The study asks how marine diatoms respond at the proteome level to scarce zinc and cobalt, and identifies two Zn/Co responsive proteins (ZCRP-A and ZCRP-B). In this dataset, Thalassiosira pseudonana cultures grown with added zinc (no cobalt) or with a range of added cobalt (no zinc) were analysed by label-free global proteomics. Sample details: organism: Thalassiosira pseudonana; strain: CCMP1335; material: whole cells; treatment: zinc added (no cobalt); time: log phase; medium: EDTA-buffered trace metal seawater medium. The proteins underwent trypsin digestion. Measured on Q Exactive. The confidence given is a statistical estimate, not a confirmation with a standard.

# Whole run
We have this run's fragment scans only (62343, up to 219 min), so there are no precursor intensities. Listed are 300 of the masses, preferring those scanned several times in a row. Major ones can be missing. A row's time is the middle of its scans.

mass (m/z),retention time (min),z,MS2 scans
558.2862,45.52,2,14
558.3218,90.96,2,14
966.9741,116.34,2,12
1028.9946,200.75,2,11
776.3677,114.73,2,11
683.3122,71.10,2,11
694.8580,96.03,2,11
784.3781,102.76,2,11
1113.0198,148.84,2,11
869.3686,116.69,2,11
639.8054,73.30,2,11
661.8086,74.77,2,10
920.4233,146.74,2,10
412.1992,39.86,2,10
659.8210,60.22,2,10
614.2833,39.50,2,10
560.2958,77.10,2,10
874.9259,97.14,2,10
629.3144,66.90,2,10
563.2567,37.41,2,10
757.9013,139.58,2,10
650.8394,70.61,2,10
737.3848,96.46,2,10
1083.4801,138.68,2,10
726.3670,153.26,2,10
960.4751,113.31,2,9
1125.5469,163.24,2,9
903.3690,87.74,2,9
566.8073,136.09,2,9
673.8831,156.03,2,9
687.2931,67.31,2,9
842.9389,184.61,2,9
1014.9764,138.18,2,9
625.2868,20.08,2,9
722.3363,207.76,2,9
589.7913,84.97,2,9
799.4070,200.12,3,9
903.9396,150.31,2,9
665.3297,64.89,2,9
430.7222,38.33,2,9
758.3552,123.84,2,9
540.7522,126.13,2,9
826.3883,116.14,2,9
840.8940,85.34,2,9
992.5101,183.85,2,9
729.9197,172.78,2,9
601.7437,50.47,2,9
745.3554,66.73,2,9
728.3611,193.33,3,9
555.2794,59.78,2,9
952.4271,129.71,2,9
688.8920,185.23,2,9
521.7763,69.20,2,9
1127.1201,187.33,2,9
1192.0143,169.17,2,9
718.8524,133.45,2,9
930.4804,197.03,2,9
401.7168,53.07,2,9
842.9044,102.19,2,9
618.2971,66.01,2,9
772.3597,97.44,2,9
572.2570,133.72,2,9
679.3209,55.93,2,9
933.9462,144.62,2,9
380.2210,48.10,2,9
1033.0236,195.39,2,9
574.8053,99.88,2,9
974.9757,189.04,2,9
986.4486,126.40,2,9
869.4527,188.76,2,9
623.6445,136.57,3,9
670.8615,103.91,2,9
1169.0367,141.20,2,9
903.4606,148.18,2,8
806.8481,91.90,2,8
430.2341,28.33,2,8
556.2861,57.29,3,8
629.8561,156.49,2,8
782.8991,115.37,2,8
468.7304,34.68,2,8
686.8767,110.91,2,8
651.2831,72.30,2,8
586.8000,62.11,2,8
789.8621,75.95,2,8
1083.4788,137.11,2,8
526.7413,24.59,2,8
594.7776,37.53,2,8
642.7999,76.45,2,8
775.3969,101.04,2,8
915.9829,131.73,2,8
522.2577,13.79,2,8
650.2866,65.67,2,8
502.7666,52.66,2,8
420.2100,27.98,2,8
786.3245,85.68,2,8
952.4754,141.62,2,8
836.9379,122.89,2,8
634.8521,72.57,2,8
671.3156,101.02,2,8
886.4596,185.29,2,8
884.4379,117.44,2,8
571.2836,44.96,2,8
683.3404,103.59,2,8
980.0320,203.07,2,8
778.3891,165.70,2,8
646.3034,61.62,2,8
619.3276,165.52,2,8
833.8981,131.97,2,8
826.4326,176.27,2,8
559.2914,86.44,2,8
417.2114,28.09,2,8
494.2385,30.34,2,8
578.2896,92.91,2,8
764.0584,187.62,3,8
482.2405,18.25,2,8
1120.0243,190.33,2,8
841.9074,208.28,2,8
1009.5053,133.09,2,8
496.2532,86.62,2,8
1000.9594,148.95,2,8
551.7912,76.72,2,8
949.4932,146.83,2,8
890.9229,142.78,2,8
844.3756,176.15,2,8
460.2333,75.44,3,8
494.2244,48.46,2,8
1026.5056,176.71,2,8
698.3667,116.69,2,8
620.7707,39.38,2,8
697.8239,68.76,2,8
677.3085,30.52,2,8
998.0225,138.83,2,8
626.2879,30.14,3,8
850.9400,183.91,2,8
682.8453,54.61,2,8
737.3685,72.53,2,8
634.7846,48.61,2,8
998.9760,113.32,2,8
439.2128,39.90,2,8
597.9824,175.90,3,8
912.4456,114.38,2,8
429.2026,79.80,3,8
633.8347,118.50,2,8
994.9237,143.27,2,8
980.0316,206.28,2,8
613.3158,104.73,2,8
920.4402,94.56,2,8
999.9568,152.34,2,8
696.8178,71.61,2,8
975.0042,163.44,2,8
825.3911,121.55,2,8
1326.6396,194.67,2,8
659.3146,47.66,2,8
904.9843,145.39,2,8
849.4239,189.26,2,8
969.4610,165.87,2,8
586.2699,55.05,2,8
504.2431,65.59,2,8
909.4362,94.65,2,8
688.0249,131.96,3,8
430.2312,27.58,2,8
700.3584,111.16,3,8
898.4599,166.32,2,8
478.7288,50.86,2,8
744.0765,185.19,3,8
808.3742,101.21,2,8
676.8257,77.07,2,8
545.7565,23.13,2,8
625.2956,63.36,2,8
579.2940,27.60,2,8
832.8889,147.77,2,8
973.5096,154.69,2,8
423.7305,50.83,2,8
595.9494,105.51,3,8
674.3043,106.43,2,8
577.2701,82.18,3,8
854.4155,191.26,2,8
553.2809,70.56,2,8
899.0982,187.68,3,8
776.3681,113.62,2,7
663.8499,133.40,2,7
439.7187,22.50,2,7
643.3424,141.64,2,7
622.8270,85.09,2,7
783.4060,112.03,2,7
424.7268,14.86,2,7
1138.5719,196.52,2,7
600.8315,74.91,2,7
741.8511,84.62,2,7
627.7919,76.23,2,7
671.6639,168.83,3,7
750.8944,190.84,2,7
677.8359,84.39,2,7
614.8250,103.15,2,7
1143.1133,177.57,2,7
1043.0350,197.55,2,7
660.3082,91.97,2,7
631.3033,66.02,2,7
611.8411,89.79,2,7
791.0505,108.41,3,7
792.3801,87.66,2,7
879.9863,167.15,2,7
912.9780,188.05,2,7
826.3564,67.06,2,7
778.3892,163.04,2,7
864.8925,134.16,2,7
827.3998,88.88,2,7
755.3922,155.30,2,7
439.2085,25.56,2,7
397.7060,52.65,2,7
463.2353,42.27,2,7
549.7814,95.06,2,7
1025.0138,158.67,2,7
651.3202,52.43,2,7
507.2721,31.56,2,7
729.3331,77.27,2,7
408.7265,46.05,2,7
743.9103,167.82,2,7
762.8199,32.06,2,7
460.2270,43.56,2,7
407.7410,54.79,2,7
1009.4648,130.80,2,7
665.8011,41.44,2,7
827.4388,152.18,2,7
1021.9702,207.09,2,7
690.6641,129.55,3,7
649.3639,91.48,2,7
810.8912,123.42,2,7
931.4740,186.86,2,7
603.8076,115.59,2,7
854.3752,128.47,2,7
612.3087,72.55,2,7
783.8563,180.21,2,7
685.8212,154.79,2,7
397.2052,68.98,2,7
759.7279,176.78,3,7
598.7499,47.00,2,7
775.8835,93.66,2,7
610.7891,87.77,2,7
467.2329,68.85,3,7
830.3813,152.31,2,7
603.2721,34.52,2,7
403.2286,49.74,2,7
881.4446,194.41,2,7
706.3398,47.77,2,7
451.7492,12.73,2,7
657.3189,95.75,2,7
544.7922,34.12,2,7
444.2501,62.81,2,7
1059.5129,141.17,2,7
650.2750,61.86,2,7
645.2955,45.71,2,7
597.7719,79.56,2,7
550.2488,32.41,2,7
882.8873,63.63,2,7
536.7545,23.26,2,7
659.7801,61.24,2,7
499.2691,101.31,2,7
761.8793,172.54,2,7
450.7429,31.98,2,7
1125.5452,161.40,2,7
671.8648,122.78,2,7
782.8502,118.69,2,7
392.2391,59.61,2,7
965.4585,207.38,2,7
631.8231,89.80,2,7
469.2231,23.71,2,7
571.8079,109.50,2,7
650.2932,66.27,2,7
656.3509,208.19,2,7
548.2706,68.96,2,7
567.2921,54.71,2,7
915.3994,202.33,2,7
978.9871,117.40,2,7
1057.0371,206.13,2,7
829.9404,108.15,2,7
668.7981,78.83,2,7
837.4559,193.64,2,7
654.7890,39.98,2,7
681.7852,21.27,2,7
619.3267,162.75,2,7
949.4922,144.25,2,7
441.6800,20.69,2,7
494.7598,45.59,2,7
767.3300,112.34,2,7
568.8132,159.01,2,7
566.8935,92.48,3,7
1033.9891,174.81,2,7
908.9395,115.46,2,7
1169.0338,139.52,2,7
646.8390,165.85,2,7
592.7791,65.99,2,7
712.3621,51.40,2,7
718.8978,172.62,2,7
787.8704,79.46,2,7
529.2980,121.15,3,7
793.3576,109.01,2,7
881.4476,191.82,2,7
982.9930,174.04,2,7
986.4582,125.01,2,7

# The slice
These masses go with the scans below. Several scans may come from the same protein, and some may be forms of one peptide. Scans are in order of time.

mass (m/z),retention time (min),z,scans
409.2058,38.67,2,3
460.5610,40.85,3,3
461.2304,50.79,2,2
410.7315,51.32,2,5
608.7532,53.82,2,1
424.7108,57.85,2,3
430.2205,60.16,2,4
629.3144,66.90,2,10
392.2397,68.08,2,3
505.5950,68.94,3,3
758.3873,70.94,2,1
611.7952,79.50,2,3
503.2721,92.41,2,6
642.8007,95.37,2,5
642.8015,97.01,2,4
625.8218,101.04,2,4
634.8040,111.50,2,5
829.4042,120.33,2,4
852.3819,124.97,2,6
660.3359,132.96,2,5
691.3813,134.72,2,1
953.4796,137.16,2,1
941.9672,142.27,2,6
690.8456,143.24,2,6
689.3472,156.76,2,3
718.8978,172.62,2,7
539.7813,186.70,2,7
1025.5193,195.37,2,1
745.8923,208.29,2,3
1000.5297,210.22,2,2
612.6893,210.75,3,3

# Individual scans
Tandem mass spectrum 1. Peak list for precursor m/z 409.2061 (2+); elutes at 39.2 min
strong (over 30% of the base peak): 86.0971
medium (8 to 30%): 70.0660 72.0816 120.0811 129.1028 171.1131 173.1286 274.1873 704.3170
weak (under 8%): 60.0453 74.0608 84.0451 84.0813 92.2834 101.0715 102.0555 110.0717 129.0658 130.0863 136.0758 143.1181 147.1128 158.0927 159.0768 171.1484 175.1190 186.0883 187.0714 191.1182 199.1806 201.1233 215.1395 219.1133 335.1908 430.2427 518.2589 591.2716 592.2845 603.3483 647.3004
Proposed peptides: {"LGEEDVR": "confident"}
Fragment annotation:
175.1190	y(1)
274.1873	y(2)
518.2589	y(4)
647.3004	y(5)
704.3170	y(6)
171.1131	b(2)
158.0927	y(1)-NH3
143.1181	a(2)
159.0768	int GE-CO
187.0714	int GE
72.0816	imm V
84.0451	imm E-H2O
86.0971	imm L/I
102.0555	imm E

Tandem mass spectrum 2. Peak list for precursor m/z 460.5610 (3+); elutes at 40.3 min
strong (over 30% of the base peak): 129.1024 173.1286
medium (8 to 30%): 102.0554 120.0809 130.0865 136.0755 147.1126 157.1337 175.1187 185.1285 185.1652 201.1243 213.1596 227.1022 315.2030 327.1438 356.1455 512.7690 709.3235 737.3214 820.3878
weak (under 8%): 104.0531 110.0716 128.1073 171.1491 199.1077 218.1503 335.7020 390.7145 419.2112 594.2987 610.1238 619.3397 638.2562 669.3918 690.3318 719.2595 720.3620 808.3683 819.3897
Proposed peptides: {"PEEPEEPKEPAK": "confident"}
Fragment annotation:
147.1126	y(1)
218.1503	y(2)
315.2030	y(3)
669.3918	y(6)
512.7690	y(9)^2+
227.1022	b(2)
356.1455	b(3)
129.1024	y(1)-H2O
130.0865	y(1)-NH3
201.1243	y(2)-NH3
390.7145	y(7)-H2O^2+
199.1077	a(2)
102.0554	imm E

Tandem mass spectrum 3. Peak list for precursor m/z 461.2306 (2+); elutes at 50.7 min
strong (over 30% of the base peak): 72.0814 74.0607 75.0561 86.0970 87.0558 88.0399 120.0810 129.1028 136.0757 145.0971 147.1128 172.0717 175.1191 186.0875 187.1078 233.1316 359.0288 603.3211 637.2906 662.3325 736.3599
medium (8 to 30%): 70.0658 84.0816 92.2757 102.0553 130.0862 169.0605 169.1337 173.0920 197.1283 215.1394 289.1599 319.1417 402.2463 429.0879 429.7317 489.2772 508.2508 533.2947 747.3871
Proposed peptides: {"NGFNSINR": "confident"}
Fragment annotation:
175.1191	y(1)
289.1599	y(2)
402.2463	y(3)
489.2772	y(4)
603.3211	y(5)
172.0717	b(2)
319.1417	b(3)
87.0558	a(1)
86.0970	imm L/I
120.0810	imm F

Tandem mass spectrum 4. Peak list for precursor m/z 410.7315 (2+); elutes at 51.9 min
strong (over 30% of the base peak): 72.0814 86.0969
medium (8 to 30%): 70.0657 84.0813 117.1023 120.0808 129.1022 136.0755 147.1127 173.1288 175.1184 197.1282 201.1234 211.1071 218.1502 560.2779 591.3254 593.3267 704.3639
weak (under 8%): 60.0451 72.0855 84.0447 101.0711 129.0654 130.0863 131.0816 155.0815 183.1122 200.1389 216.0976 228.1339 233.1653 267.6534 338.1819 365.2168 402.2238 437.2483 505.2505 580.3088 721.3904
Proposed peptides: {"VQEVFAK": "confident"}
Fragment annotation:
147.1127	y(1)
218.1502	y(2)
365.2168	y(3)
593.3267	y(5)
721.3904	y(6)
228.1339	b(2)
129.1022	y(1)-H2O
130.0863	y(1)-NH3
201.1234	y(2)-NH3
704.3639	y(6)-NH3
211.1071	b(2)-NH3
200.1389	a(2)
402.2238	p-NH3^2+
72.0814	imm V
84.0447	imm E-H2O
84.0813	imm K-NH3
101.0711	imm Q
120.0808	imm F

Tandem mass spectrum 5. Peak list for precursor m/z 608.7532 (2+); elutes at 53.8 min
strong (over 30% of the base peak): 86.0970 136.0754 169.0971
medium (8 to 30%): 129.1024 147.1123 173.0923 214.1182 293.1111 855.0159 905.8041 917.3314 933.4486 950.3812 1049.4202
Proposed peptides: {"EYDLSDMTDK": "possible"}
Fragment annotation:
147.1123	y(1)
293.1111	b(2)
129.1024	y(1)-H2O
86.0970	imm L/I
136.0754	imm Y

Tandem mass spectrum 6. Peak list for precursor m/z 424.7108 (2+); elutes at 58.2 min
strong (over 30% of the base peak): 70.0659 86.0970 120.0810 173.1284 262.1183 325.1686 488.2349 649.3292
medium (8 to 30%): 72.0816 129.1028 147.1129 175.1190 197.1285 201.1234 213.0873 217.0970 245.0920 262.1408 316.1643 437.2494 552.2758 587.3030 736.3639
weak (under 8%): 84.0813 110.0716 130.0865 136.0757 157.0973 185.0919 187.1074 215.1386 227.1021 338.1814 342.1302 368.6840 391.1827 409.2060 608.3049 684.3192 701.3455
Proposed peptides: {"FNVPEDK": "confident"}
Fragment annotation:
147.1129	y(1)
262.1408	y(2)
391.1827	y(3)
488.2349	y(4)
587.3030	y(5)
701.3455	y(6)
262.1183	b(2)
129.1028	y(1)-H2O
130.0865	y(1)-NH3
684.3192	y(6)-NH3
245.0920	b(2)-NH3
197.1285	int VP
227.1021	int PE
342.1302	int PED
70.0659	imm P
72.0816	imm V
84.0813	imm K-NH3
120.0810	imm F

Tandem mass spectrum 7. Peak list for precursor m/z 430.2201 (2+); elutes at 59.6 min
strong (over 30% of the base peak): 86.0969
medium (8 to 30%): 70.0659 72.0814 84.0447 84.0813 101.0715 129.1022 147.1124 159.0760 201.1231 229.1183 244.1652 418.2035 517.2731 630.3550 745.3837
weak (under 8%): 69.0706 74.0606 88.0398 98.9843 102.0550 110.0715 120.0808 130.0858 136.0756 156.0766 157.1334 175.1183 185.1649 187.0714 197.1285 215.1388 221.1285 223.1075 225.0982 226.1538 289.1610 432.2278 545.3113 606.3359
Proposed peptides: {"DAQLGMPK": "confident"}
Fragment annotation:
147.1124	y(1)
244.1652	y(2)
432.2278	y(4)
545.3113	y(5)
187.0714	b(2)
129.1022	y(1)-H2O
130.0858	y(1)-NH3
226.1538	y(2)-H2O
88.0398	a(1)
159.0760	a(2)
70.0659	imm P
84.0447	imm Q-NH3
84.0813	imm K-NH3
86.0969	imm L/I
101.0715	imm Q

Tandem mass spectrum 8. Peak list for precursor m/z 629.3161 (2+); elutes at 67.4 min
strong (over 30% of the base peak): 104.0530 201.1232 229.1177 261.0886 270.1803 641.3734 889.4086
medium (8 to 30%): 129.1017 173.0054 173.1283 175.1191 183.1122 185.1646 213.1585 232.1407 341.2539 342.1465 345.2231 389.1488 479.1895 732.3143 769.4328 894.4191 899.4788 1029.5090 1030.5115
Proposed peptides: {"EVMEQPQAIGR": "confident"}
Fragment annotation:
175.1191	y(1)
232.1407	y(2)
345.2231	y(3)
641.3734	y(6)
769.4328	y(7)
1029.5090	y(9)
229.1177	b(2)
342.1465	b(3)-H2O
201.1232	a(2)
261.0886	int ME
389.1488	int MEQ
104.0530	imm M
1030.5115	y(9) isotope

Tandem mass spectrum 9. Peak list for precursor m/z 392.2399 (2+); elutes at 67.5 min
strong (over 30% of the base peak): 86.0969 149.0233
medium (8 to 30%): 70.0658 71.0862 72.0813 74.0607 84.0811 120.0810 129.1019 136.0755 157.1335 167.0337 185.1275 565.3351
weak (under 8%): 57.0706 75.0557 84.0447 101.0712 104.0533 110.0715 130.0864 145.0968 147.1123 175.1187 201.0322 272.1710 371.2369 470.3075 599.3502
Proposed peptides: {"ALEVVPR": "confident"}
Fragment annotation:
175.1187	y(1)
272.1710	y(2)
371.2369	y(3)
470.3075	y(4)
599.3502	y(5)
185.1275	b(2)
157.1335	a(2)
70.0658	imm P
72.0813	imm V
84.0447	imm E-H2O
86.0969	imm L/I

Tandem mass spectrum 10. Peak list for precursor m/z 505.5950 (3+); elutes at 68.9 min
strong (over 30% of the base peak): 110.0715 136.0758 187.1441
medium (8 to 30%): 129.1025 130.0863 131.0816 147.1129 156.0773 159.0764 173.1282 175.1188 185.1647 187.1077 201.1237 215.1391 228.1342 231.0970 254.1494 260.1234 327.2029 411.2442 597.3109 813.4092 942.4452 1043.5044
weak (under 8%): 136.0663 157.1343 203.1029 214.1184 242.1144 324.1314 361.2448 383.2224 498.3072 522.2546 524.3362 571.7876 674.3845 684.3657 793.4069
Proposed peptides: {"TGTIVTEEDAHTIK": "confident"}
Fragment annotation:
147.1129	y(1)
361.2448	y(3)
498.3072	y(4)
684.3657	y(6)
813.4092	y(7)
942.4452	y(8)
1043.5044	y(9)
522.2546	y(9)^2+
571.7876	y(10)^2+
159.0764	b(2)
260.1234	b(3)
129.1025	y(1)-H2O
130.0863	y(1)-NH3
242.1144	b(3)-H2O
131.0816	a(2)
324.1314	int DAH
110.0715	imm H

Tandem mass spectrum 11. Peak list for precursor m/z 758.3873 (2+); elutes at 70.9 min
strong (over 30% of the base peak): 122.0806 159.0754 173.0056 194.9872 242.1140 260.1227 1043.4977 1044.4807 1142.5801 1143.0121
Proposed peptides: {"TGTIVTEEDAHTIK at M+1": "probable"}
Fragment annotation:
1043.4977	y(9)
1142.5801	y(10)
159.0754	b(2)
260.1227	b(3)
242.1140	b(3)-H2O

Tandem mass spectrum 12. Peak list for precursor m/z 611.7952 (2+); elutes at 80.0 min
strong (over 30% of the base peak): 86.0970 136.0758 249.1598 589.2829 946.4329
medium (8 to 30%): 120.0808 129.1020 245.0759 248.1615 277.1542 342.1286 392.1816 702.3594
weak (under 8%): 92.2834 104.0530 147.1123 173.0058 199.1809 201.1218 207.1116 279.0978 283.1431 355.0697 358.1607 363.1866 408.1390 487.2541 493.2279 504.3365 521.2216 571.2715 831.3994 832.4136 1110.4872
Proposed peptides: {"LYDELPEDTK": "confident"}
Fragment annotation:
147.1123	y(1)
248.1615	y(2)
363.1866	y(3)
589.2829	y(5)
702.3594	y(6)
831.3994	y(7)
946.4329	y(8)
277.1542	b(2)
392.1816	b(3)
521.2216	b(4)
129.1020	y(1)-H2O
571.2715	y(5)-H2O
249.1598	a(2)
493.2279	a(4)
245.0759	int DE
279.0978	int YD
342.1286	int PED
358.1607	int DEL
408.1390	int YDE
86.0970	imm L/I
136.0758	imm Y

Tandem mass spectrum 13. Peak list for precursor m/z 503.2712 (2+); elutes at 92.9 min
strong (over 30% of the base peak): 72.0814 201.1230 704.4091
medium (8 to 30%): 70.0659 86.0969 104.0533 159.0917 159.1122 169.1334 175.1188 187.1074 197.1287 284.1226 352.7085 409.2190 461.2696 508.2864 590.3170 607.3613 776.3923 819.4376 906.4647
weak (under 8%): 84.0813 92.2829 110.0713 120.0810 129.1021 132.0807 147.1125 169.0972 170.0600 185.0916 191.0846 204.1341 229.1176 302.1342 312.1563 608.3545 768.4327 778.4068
Proposed peptides: {"VSDPVVSFR": "confident"}
Fragment annotation:
175.1188	y(1)
409.2190	y(3)
508.2864	y(4)
607.3613	y(5)
704.4091	y(6)
352.7085	y(6)^2+
819.4376	y(7)
906.4647	y(8)
187.1074	b(2)
302.1342	b(3)
169.0972	b(2)-H2O
284.1226	b(3)-H2O
159.1122	a(2)
169.1334	int PV-CO
197.1287	int PV
312.1563	int DPV
70.0659	imm P
72.0814	imm V
120.0810	imm F

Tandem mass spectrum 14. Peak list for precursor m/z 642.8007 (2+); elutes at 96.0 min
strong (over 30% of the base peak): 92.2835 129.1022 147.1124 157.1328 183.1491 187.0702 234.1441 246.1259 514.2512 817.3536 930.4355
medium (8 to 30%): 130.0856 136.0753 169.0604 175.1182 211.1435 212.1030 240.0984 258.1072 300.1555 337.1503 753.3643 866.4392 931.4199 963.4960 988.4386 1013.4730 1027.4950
Proposed peptides: {"EGAPLC[+57.0215]M[+15.9949]YISK": "confident"}
Fragment annotation:
147.1124	y(1)
234.1441	y(2)
817.3536	y(6)
930.4355	y(7)
1027.4950	y(8)
514.2512	y(8)^2+
187.0702	b(2)
258.1072	b(3)
129.1022	y(1)-H2O
130.0856	y(1)-NH3
866.4392	y(7)-CH4SO
963.4960	y(8)-CH4SO
169.0604	b(2)-H2O
240.0984	b(3)-H2O
337.1503	b(4)-H2O
183.1491	int PL-CO
211.1435	int PL
136.0753	imm Y

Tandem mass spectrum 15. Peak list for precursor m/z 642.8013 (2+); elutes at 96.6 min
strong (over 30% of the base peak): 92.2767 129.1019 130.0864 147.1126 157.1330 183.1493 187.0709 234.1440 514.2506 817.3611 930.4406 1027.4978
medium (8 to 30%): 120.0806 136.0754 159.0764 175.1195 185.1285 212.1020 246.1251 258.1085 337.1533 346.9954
Same precursor as scan 14. Recurring here: scan 14's b(2), b(3), y(1), y(2), y(6), y(7), y(8) and y(8)^2+.
Proposed peptides: {"EGAPLC[+57.0215]M[+15.9949]YISK": "confident"}
Fragment annotation:
147.1126	y(1)
234.1440	y(2)
817.3611	y(6)
930.4406	y(7)
1027.4978	y(8)
514.2506	y(8)^2+
187.0709	b(2)
258.1085	b(3)
129.1019	y(1)-H2O
130.0864	y(1)-NH3
337.1533	b(4)-H2O
159.0764	a(2)
136.0754	imm Y

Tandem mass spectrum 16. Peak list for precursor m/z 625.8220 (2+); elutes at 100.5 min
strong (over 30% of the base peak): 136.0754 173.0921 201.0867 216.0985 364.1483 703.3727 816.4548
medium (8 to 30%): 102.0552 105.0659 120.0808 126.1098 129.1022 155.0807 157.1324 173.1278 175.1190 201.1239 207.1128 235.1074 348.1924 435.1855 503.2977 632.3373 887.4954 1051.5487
Proposed peptides: {"AEYALAESLQR": "confident"}
Fragment annotation:
175.1190	y(1)
503.2977	y(4)
632.3373	y(5)
703.3727	y(6)
816.4548	y(7)
887.4954	y(8)
201.0867	b(2)
364.1483	b(3)
435.1855	b(4)
173.0921	a(2)
173.1278	int SL-CO
201.1239	int SL
207.1128	int YA-CO
235.1074	int YA
348.1924	int YAL
102.0552	imm E
136.0754	imm Y

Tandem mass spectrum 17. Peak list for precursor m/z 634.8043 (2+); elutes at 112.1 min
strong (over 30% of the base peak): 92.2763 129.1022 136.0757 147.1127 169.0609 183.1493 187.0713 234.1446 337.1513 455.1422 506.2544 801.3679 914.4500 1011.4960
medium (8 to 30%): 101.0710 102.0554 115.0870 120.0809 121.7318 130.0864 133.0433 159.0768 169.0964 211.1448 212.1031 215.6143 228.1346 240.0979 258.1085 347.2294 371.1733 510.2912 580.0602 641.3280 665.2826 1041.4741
Relative to scan 14, this peptide measures about 15.99 Da lighter. Recurring here: scan 14's b(2), b(3), y(1) and y(2). Shifted by that mass, divided by the ion's charge: scan 14's y(6) to 801.3679, y(7) to 914.4500, y(8) to 1011.4960, y(8)^2+ to 506.2544.
Proposed peptides: {"EGAPLC[+57.0215]MYISK": "confident"}
Fragment annotation:
147.1127	y(1)
234.1446	y(2)
347.2294	y(3)
510.2912	y(4)
641.3280	y(5)
801.3679	y(6)
914.4500	y(7)
1011.4960	y(8)
506.2544	y(8)^2+
187.0713	b(2)
258.1085	b(3)
129.1022	y(1)-H2O
130.0864	y(1)-NH3
169.0609	b(2)-H2O
240.0979	b(3)-H2O
337.1513	b(4)-H2O
102.0554	a(1)
159.0768	a(2)
169.0964	int AP
183.1493	int PL-CO
211.1448	int PL
371.1733	int PLC[+57.0215]
455.1422	int C[+57.0215]MY
665.2826	int PLC[+57.0215]MY
133.0433	imm C(cam)
136.0757	imm Y

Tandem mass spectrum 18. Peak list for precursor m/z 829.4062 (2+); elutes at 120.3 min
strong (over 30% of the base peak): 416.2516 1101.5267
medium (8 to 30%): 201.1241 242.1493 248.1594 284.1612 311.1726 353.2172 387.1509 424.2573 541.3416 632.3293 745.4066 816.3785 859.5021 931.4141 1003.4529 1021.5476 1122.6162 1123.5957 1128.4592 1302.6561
Proposed peptides: {"DTSTMTYIITDPATK": "probable"}
Fragment annotation:
248.1594	y(2)
416.2516	y(4)
632.3293	y(6)
745.4066	y(7)
1021.5476	y(9)
1122.6162	y(10)
387.1509	b(4)-H2O

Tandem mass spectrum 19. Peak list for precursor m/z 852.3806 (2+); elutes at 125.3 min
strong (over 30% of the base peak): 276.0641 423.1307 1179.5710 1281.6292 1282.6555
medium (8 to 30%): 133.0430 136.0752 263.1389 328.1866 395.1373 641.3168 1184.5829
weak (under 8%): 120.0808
Proposed peptides: {"C[+57.0215]DFPGGSSADLYSSIK": "possible"}
Fragment annotation:
1184.5829	y(12)
1281.6292	y(13)
641.3168	y(13)^2+
276.0641	b(2)
423.1307	b(3)
133.0430	a(1)
395.1373	a(3)
120.0808	imm F
136.0752	imm Y

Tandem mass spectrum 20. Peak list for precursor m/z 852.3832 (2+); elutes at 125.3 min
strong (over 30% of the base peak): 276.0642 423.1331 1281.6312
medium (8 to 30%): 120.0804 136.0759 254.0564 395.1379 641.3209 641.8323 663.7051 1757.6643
Proposed peptides: {"C[+57.0215]DFPGGSSADLYSSIK": "possible"}
Fragment annotation:
1281.6312	y(13)
641.3209	y(13)^2+
276.0642	b(2)
423.1331	b(3)
395.1379	a(3)
120.0804	imm F
136.0759	imm Y

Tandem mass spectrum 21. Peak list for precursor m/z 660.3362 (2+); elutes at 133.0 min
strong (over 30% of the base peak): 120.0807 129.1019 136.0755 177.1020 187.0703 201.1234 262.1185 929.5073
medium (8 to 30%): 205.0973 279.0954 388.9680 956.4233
Proposed peptides: {"GFGEPIAMEGALK": "probable"}
Fragment annotation:
929.5073	y(9)
205.0973	b(2)
262.1185	b(3)
129.1019	y(1)-H2O
177.1020	a(2)
187.0703	int GE
120.0807	imm F

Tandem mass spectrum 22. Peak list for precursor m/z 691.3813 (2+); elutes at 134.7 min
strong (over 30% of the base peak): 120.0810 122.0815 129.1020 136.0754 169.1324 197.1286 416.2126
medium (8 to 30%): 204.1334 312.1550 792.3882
Proposed peptides: {"VPVDIEVTLPDGK": "probable"}
Fragment annotation:
204.1334	y(2)
416.2126	y(4)
197.1286	b(2)
129.1020	y(1)-H2O
169.1324	a(2)
312.1550	int PVD

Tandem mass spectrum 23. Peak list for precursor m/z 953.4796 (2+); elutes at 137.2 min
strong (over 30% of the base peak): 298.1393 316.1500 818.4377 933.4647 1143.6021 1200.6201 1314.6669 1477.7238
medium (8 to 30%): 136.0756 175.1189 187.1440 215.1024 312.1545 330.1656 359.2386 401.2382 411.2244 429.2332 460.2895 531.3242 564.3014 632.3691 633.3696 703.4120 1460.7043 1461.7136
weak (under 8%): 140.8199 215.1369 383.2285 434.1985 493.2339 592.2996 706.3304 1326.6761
Proposed peptides: {"VDTLYNGPLDDATATAIR": "confident"}
Fragment annotation:
175.1189	y(1)
359.2386	y(3)
460.2895	y(4)
531.3242	y(5)
632.3691	y(6)
703.4120	y(7)
818.4377	y(8)
933.4647	y(9)
1143.6021	y(11)
1200.6201	y(12)
1314.6669	y(13)
1477.7238	y(14)
215.1024	b(2)
316.1500	b(3)
429.2332	b(4)
592.2996	b(5)
706.3304	b(6)
1460.7043	y(14)-NH3
298.1393	b(3)-H2O
411.2244	b(4)-H2O
401.2382	a(4)
564.3014	a(5)
187.1440	int TL-CO
215.1369	int TL
312.1545	int DTL-H2O
330.1656	int DTL
136.0756	imm Y
1461.7136	y(14)-NH3 isotope

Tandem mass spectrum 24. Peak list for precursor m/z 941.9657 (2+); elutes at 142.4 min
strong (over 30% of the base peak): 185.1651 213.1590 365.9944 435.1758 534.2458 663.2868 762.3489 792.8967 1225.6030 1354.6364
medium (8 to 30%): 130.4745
Proposed peptides: {"VLTSEQYEQLTSDLEK": "possible"}
Fragment annotation:
1225.6030	y(10)
213.1590	b(2)
185.1651	a(2)

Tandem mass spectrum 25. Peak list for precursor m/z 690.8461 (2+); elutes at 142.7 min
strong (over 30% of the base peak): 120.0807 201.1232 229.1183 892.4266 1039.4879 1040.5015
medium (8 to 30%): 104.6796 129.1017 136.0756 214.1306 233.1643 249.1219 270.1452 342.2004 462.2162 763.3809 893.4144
Proposed peptides: {"DLLFESTIGEEK": "probable"}
Fragment annotation:
462.2162	y(4)
763.3809	y(7)
892.4266	y(8)
1039.4879	y(9)
229.1183	b(2)
342.2004	b(3)
129.1017	y(1)-H2O
201.1232	a(2)
120.0807	imm F

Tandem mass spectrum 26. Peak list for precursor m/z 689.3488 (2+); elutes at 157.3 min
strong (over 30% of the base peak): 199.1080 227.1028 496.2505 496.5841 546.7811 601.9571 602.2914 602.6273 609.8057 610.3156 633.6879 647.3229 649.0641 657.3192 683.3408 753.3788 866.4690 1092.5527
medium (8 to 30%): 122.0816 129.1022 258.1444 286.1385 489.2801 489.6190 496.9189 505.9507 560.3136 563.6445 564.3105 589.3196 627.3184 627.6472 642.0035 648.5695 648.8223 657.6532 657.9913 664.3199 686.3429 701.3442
Proposed peptides: {"DGIPEISQYLDK": "probable"}
Fragment annotation:
753.3788	y(6)
866.4690	y(7)
1092.5527	y(9)
546.7811	y(9)^2+
286.1385	b(3)
129.1022	y(1)-H2O
258.1444	a(3)

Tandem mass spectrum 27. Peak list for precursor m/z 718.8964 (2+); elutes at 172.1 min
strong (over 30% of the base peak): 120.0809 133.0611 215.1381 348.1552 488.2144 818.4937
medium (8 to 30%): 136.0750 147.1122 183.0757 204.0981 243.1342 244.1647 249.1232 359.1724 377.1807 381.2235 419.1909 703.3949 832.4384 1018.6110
Proposed peptides: {"[+42.0106]-SAFASLPQVLHPK": "confident"}
Fragment annotation:
147.1122	y(1)
244.1647	y(2)
381.2235	y(3)
818.4937	y(7)
1018.6110	y(9)
348.1552	b(3)
419.1909	b(4)
183.0757	b(2)-H2O
488.2144	b(5)-H2O
377.1807	int AFAS
120.0809	imm F

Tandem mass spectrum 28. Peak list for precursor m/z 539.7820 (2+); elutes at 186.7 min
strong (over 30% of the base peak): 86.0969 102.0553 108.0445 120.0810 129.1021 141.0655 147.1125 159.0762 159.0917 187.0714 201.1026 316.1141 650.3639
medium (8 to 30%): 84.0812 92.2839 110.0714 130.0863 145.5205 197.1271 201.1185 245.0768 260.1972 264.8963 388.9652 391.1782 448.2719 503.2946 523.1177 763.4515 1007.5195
Proposed peptides: {"ADEIFGWLK": "confident"}
Fragment annotation:
147.1125	y(1)
260.1972	y(2)
503.2946	y(4)
650.3639	y(5)
763.4515	y(6)
1007.5195	y(8)
187.0714	b(2)
316.1141	b(3)
129.1021	y(1)-H2O
130.0863	y(1)-NH3
159.0762	a(2)
245.0768	int DE
391.1782	int FGW
84.0812	imm K-NH3
86.0969	imm L/I
102.0553	imm E
120.0810	imm F
159.0917	imm W

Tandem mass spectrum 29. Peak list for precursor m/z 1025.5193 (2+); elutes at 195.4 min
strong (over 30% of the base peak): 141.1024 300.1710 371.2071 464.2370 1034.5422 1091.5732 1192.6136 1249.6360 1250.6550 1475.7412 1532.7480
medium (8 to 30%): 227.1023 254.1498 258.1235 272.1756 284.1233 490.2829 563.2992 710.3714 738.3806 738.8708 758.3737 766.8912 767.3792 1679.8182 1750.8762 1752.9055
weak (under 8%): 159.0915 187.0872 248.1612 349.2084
Proposed peptides: {"IWAFGPEGTGPNLFVDTTK": "confident"}
Fragment annotation:
248.1612	y(2)
349.2084	y(3)
464.2370	y(4)
563.2992	y(5)
710.3714	y(6)
1034.5422	y(9)
1091.5732	y(10)
1192.6136	y(11)
1249.6360	y(12)
1475.7412	y(14)
738.3806	y(14)^2+
1532.7480	y(15)
766.8912	y(15)^2+
1679.8182	y(16)
1750.8762	y(17)
300.1710	b(2)
371.2071	b(3)
758.3737	y(15)-NH3^2+
272.1756	a(2)
227.1023	int PE
258.1235	int WA
284.1233	int GPE
159.0915	imm W

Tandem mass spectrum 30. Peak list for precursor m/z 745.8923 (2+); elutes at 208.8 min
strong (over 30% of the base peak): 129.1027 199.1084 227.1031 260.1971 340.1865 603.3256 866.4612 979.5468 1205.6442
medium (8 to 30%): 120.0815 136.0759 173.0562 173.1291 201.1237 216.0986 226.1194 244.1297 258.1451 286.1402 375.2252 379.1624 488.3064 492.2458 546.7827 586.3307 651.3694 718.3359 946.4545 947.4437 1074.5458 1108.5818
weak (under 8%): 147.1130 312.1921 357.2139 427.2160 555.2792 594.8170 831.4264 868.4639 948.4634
Relative to scan 26, the neutral mass is about 113.09 Da heavier. The peaks in common include scan 26's b(3). Shifted by that mass, divided by the ion's charge: that scan's y(6) to 866.4612 (y(7) here), y(7) to 979.5468 (y(8) here), y(9) to 1205.6442 (y(10) here), y(9)^2+ to 603.3256 (y(10)^2+ here).
Proposed peptides: {"DGIPEISQYLDKL": "confident"}
Fragment annotation:
260.1971	y(2)
375.2252	y(3)
488.3064	y(4)
651.3694	y(5)
866.4612	y(7)
979.5468	y(8)
1108.5818	y(9)
1205.6442	y(10)
603.3256	y(10)^2+
173.0562	b(2)
286.1402	b(3)
357.2139	y(3)-H2O
594.8170	y(10)-NH3^2+
258.1451	a(3)
173.1291	int IS-CO
199.1084	int PE-CO
201.1237	int IS
216.0986	int SQ
227.1031	int PE
244.1297	int DK
340.1865	int IPE
379.1624	int SQY
427.2160	int PEIS
492.2458	int ISQY
555.2792	int PEISQ
136.0759	imm Y

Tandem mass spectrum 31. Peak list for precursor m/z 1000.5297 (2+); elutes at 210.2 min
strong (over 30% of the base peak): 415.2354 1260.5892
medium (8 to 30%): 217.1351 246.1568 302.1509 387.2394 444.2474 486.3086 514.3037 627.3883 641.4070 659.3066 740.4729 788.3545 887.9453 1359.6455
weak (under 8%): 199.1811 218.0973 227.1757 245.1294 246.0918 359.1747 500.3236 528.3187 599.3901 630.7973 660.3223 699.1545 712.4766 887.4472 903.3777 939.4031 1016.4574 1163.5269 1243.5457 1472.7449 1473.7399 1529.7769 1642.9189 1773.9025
Proposed peptides: {"ILPFGLVPFLDEPSNDAR": "confident"}
Fragment annotation:
246.1568	y(2)
659.3066	y(6)
788.3545	y(7)
903.3777	y(8)
1016.4574	y(9)
1163.5269	y(10)
1260.5892	y(11)
630.7973	y(11)^2+
1359.6455	y(12)
1472.7449	y(13)
1529.7769	y(14)
1773.9025	y(16)
887.4472	y(16)^2+
227.1757	b(2)
528.3187	b(5)
641.4070	b(6)
740.4729	b(7)
1243.5457	y(11)-NH3
199.1811	a(2)
500.3236	a(5)
712.4766	a(7)
217.1351	int PF-CO
245.1294	int PF
302.1509	int PFG
415.2354	int LPFG
514.3037	int PFGLV
1473.7399	y(13) isotope

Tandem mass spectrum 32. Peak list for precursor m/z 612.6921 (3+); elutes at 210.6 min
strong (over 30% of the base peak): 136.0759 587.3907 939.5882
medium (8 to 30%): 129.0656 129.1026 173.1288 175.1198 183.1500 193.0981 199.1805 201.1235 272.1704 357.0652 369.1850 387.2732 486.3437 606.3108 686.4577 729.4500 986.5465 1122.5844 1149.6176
Proposed peptides: not identified

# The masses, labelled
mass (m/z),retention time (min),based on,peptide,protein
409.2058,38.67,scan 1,LGEEDVR,Metallo-beta-lactamase domain-containing protein (B8CFH4)
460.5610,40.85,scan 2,PEEPEEPKEPAK,ATP-dependent Clp protease proteolytic subunit (B8BRT2)
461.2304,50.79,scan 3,NGFNSINR,WSC domain-containing protein (B8C6H6)
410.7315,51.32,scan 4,VQEVFAK,Metallo-beta-lactamase domain-containing protein (B8CFH4)
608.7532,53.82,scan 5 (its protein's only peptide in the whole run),EYDLSDMTDK (only a guess),"Uncharacterized protein (A0AAD3H2S0), if the peptide is right (rests on one peptide)"
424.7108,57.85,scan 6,FNVPEDK,Translation factor tu domain 2 (B8C469)
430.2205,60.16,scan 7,DAQLGMPK,Metallo-beta-lactamase domain-containing protein (B8CFH4)
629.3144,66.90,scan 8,EVMEQPQAIGR,Glutamine--fructose-6-phosphate aminotransferase [isomerizing] (B8CDW8)
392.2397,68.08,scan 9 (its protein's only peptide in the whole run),ALEVVPR,CCT-theta (B8C655) (rests on one peptide)
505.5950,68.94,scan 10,TGTIVTEEDAHTIK,Translation factor tu domain 2 (B8C469)
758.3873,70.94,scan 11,TGTIVTEEDAHTIK at M+1,Translation factor tu domain 2 (B8C469)
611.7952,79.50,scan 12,LYDELPEDTK,Metallo-beta-lactamase domain-containing protein (B8CFH4)
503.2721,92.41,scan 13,VSDPVVSFR,Translation factor tu domain 2 (B8C469)
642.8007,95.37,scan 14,EGAPLC[+57.0215]M[+15.9949]YISK,Translation factor tu domain 2 (B8C469)
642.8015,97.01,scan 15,EGAPLC[+57.0215]M[+15.9949]YISK,Translation factor tu domain 2 (B8C469)
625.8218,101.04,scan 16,AEYALAESLQR,Glutamine--fructose-6-phosphate aminotransferase [isomerizing] (B8CDW8)
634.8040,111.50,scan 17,EGAPLC[+57.0215]MYISK,Translation factor tu domain 2 (B8C469)
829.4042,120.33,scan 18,DTSTMTYIITDPATK,Metallo-beta-lactamase domain-containing protein (B8CFH4)
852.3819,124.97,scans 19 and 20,C[+57.0215]DFPGGSSADLYSSIK (uncertain),"Metallo-beta-lactamase domain-containing protein (B8CFH4), if the peptide is right"
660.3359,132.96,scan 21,GFGEPIAMEGALK,Glutamine--fructose-6-phosphate aminotransferase [isomerizing] (B8CDW8)
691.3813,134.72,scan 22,VPVDIEVTLPDGK,"Probable threonine--tRNA ligase, cytoplasmic (B8C316)"
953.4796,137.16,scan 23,VDTLYNGPLDDATATAIR,Translation factor tu domain 2 (B8C469)
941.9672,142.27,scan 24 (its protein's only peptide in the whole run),VLTSEQYEQLTSDLEK (uncertain),"Prolyl 4-hydroxylase alpha subunit domain-containing protein (B8BWU6), if the peptide is right (rests on one peptide)"
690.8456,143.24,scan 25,DLLFESTIGEEK,Metallo-beta-lactamase domain-containing protein (B8CFH4)
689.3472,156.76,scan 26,DGIPEISQYLDK,Translation factor tu domain 2 (B8C469)
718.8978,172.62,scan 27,[+42.0106]-SAFASLPQVLHPK,RSP1
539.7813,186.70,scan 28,ADEIFGWLK,Enoyl reductase (ER) domain-containing protein (B8BXD9)
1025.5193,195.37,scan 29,IWAFGPEGTGPNLFVDTTK,Translation factor tu domain 2 (B8C469)
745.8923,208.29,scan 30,DGIPEISQYLDKL,Translation factor tu domain 2 (B8C469)
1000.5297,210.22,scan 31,ILPFGLVPFLDEPSNDAR,WSC domain-containing protein (B8CGR0)
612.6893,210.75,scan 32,unassigned,-

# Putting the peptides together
- Scans 1, 4, 7, 12, 18 and 25: 6 peptides of Metallo-beta-lactamase domain-containing protein (THAPSDRAFT_30659, B8CFH4, Thalassiosira pseudonana). These scans cover residues 12-26, 100-106, 134-140, 193-202, 215-226 and 249-256 of its 293 residues. Scans 19 and 20 may belong here too.
- Scans 6, 10, 11, 13, 14, 15, 17, 23, 26, 29 and 30: 8 peptides of Translation factor tu domain 2 (THAPSDRAFT_269148, B8C469, Thalassiosira pseudonana). These scans cover residues 228-234, 345-362, 368-378, 460-473, 550-558, 627-645 and 823-835 of its 835 residues.
- Scans 8, 16 and 21: 3 peptides of Glutamine--fructose-6-phosphate aminotransferase [isomerizing] (GFA_2, B8CDW8, Thalassiosira pseudonana). These scans cover residues 342-352, 525-535 and 569-581 of its 705 residues.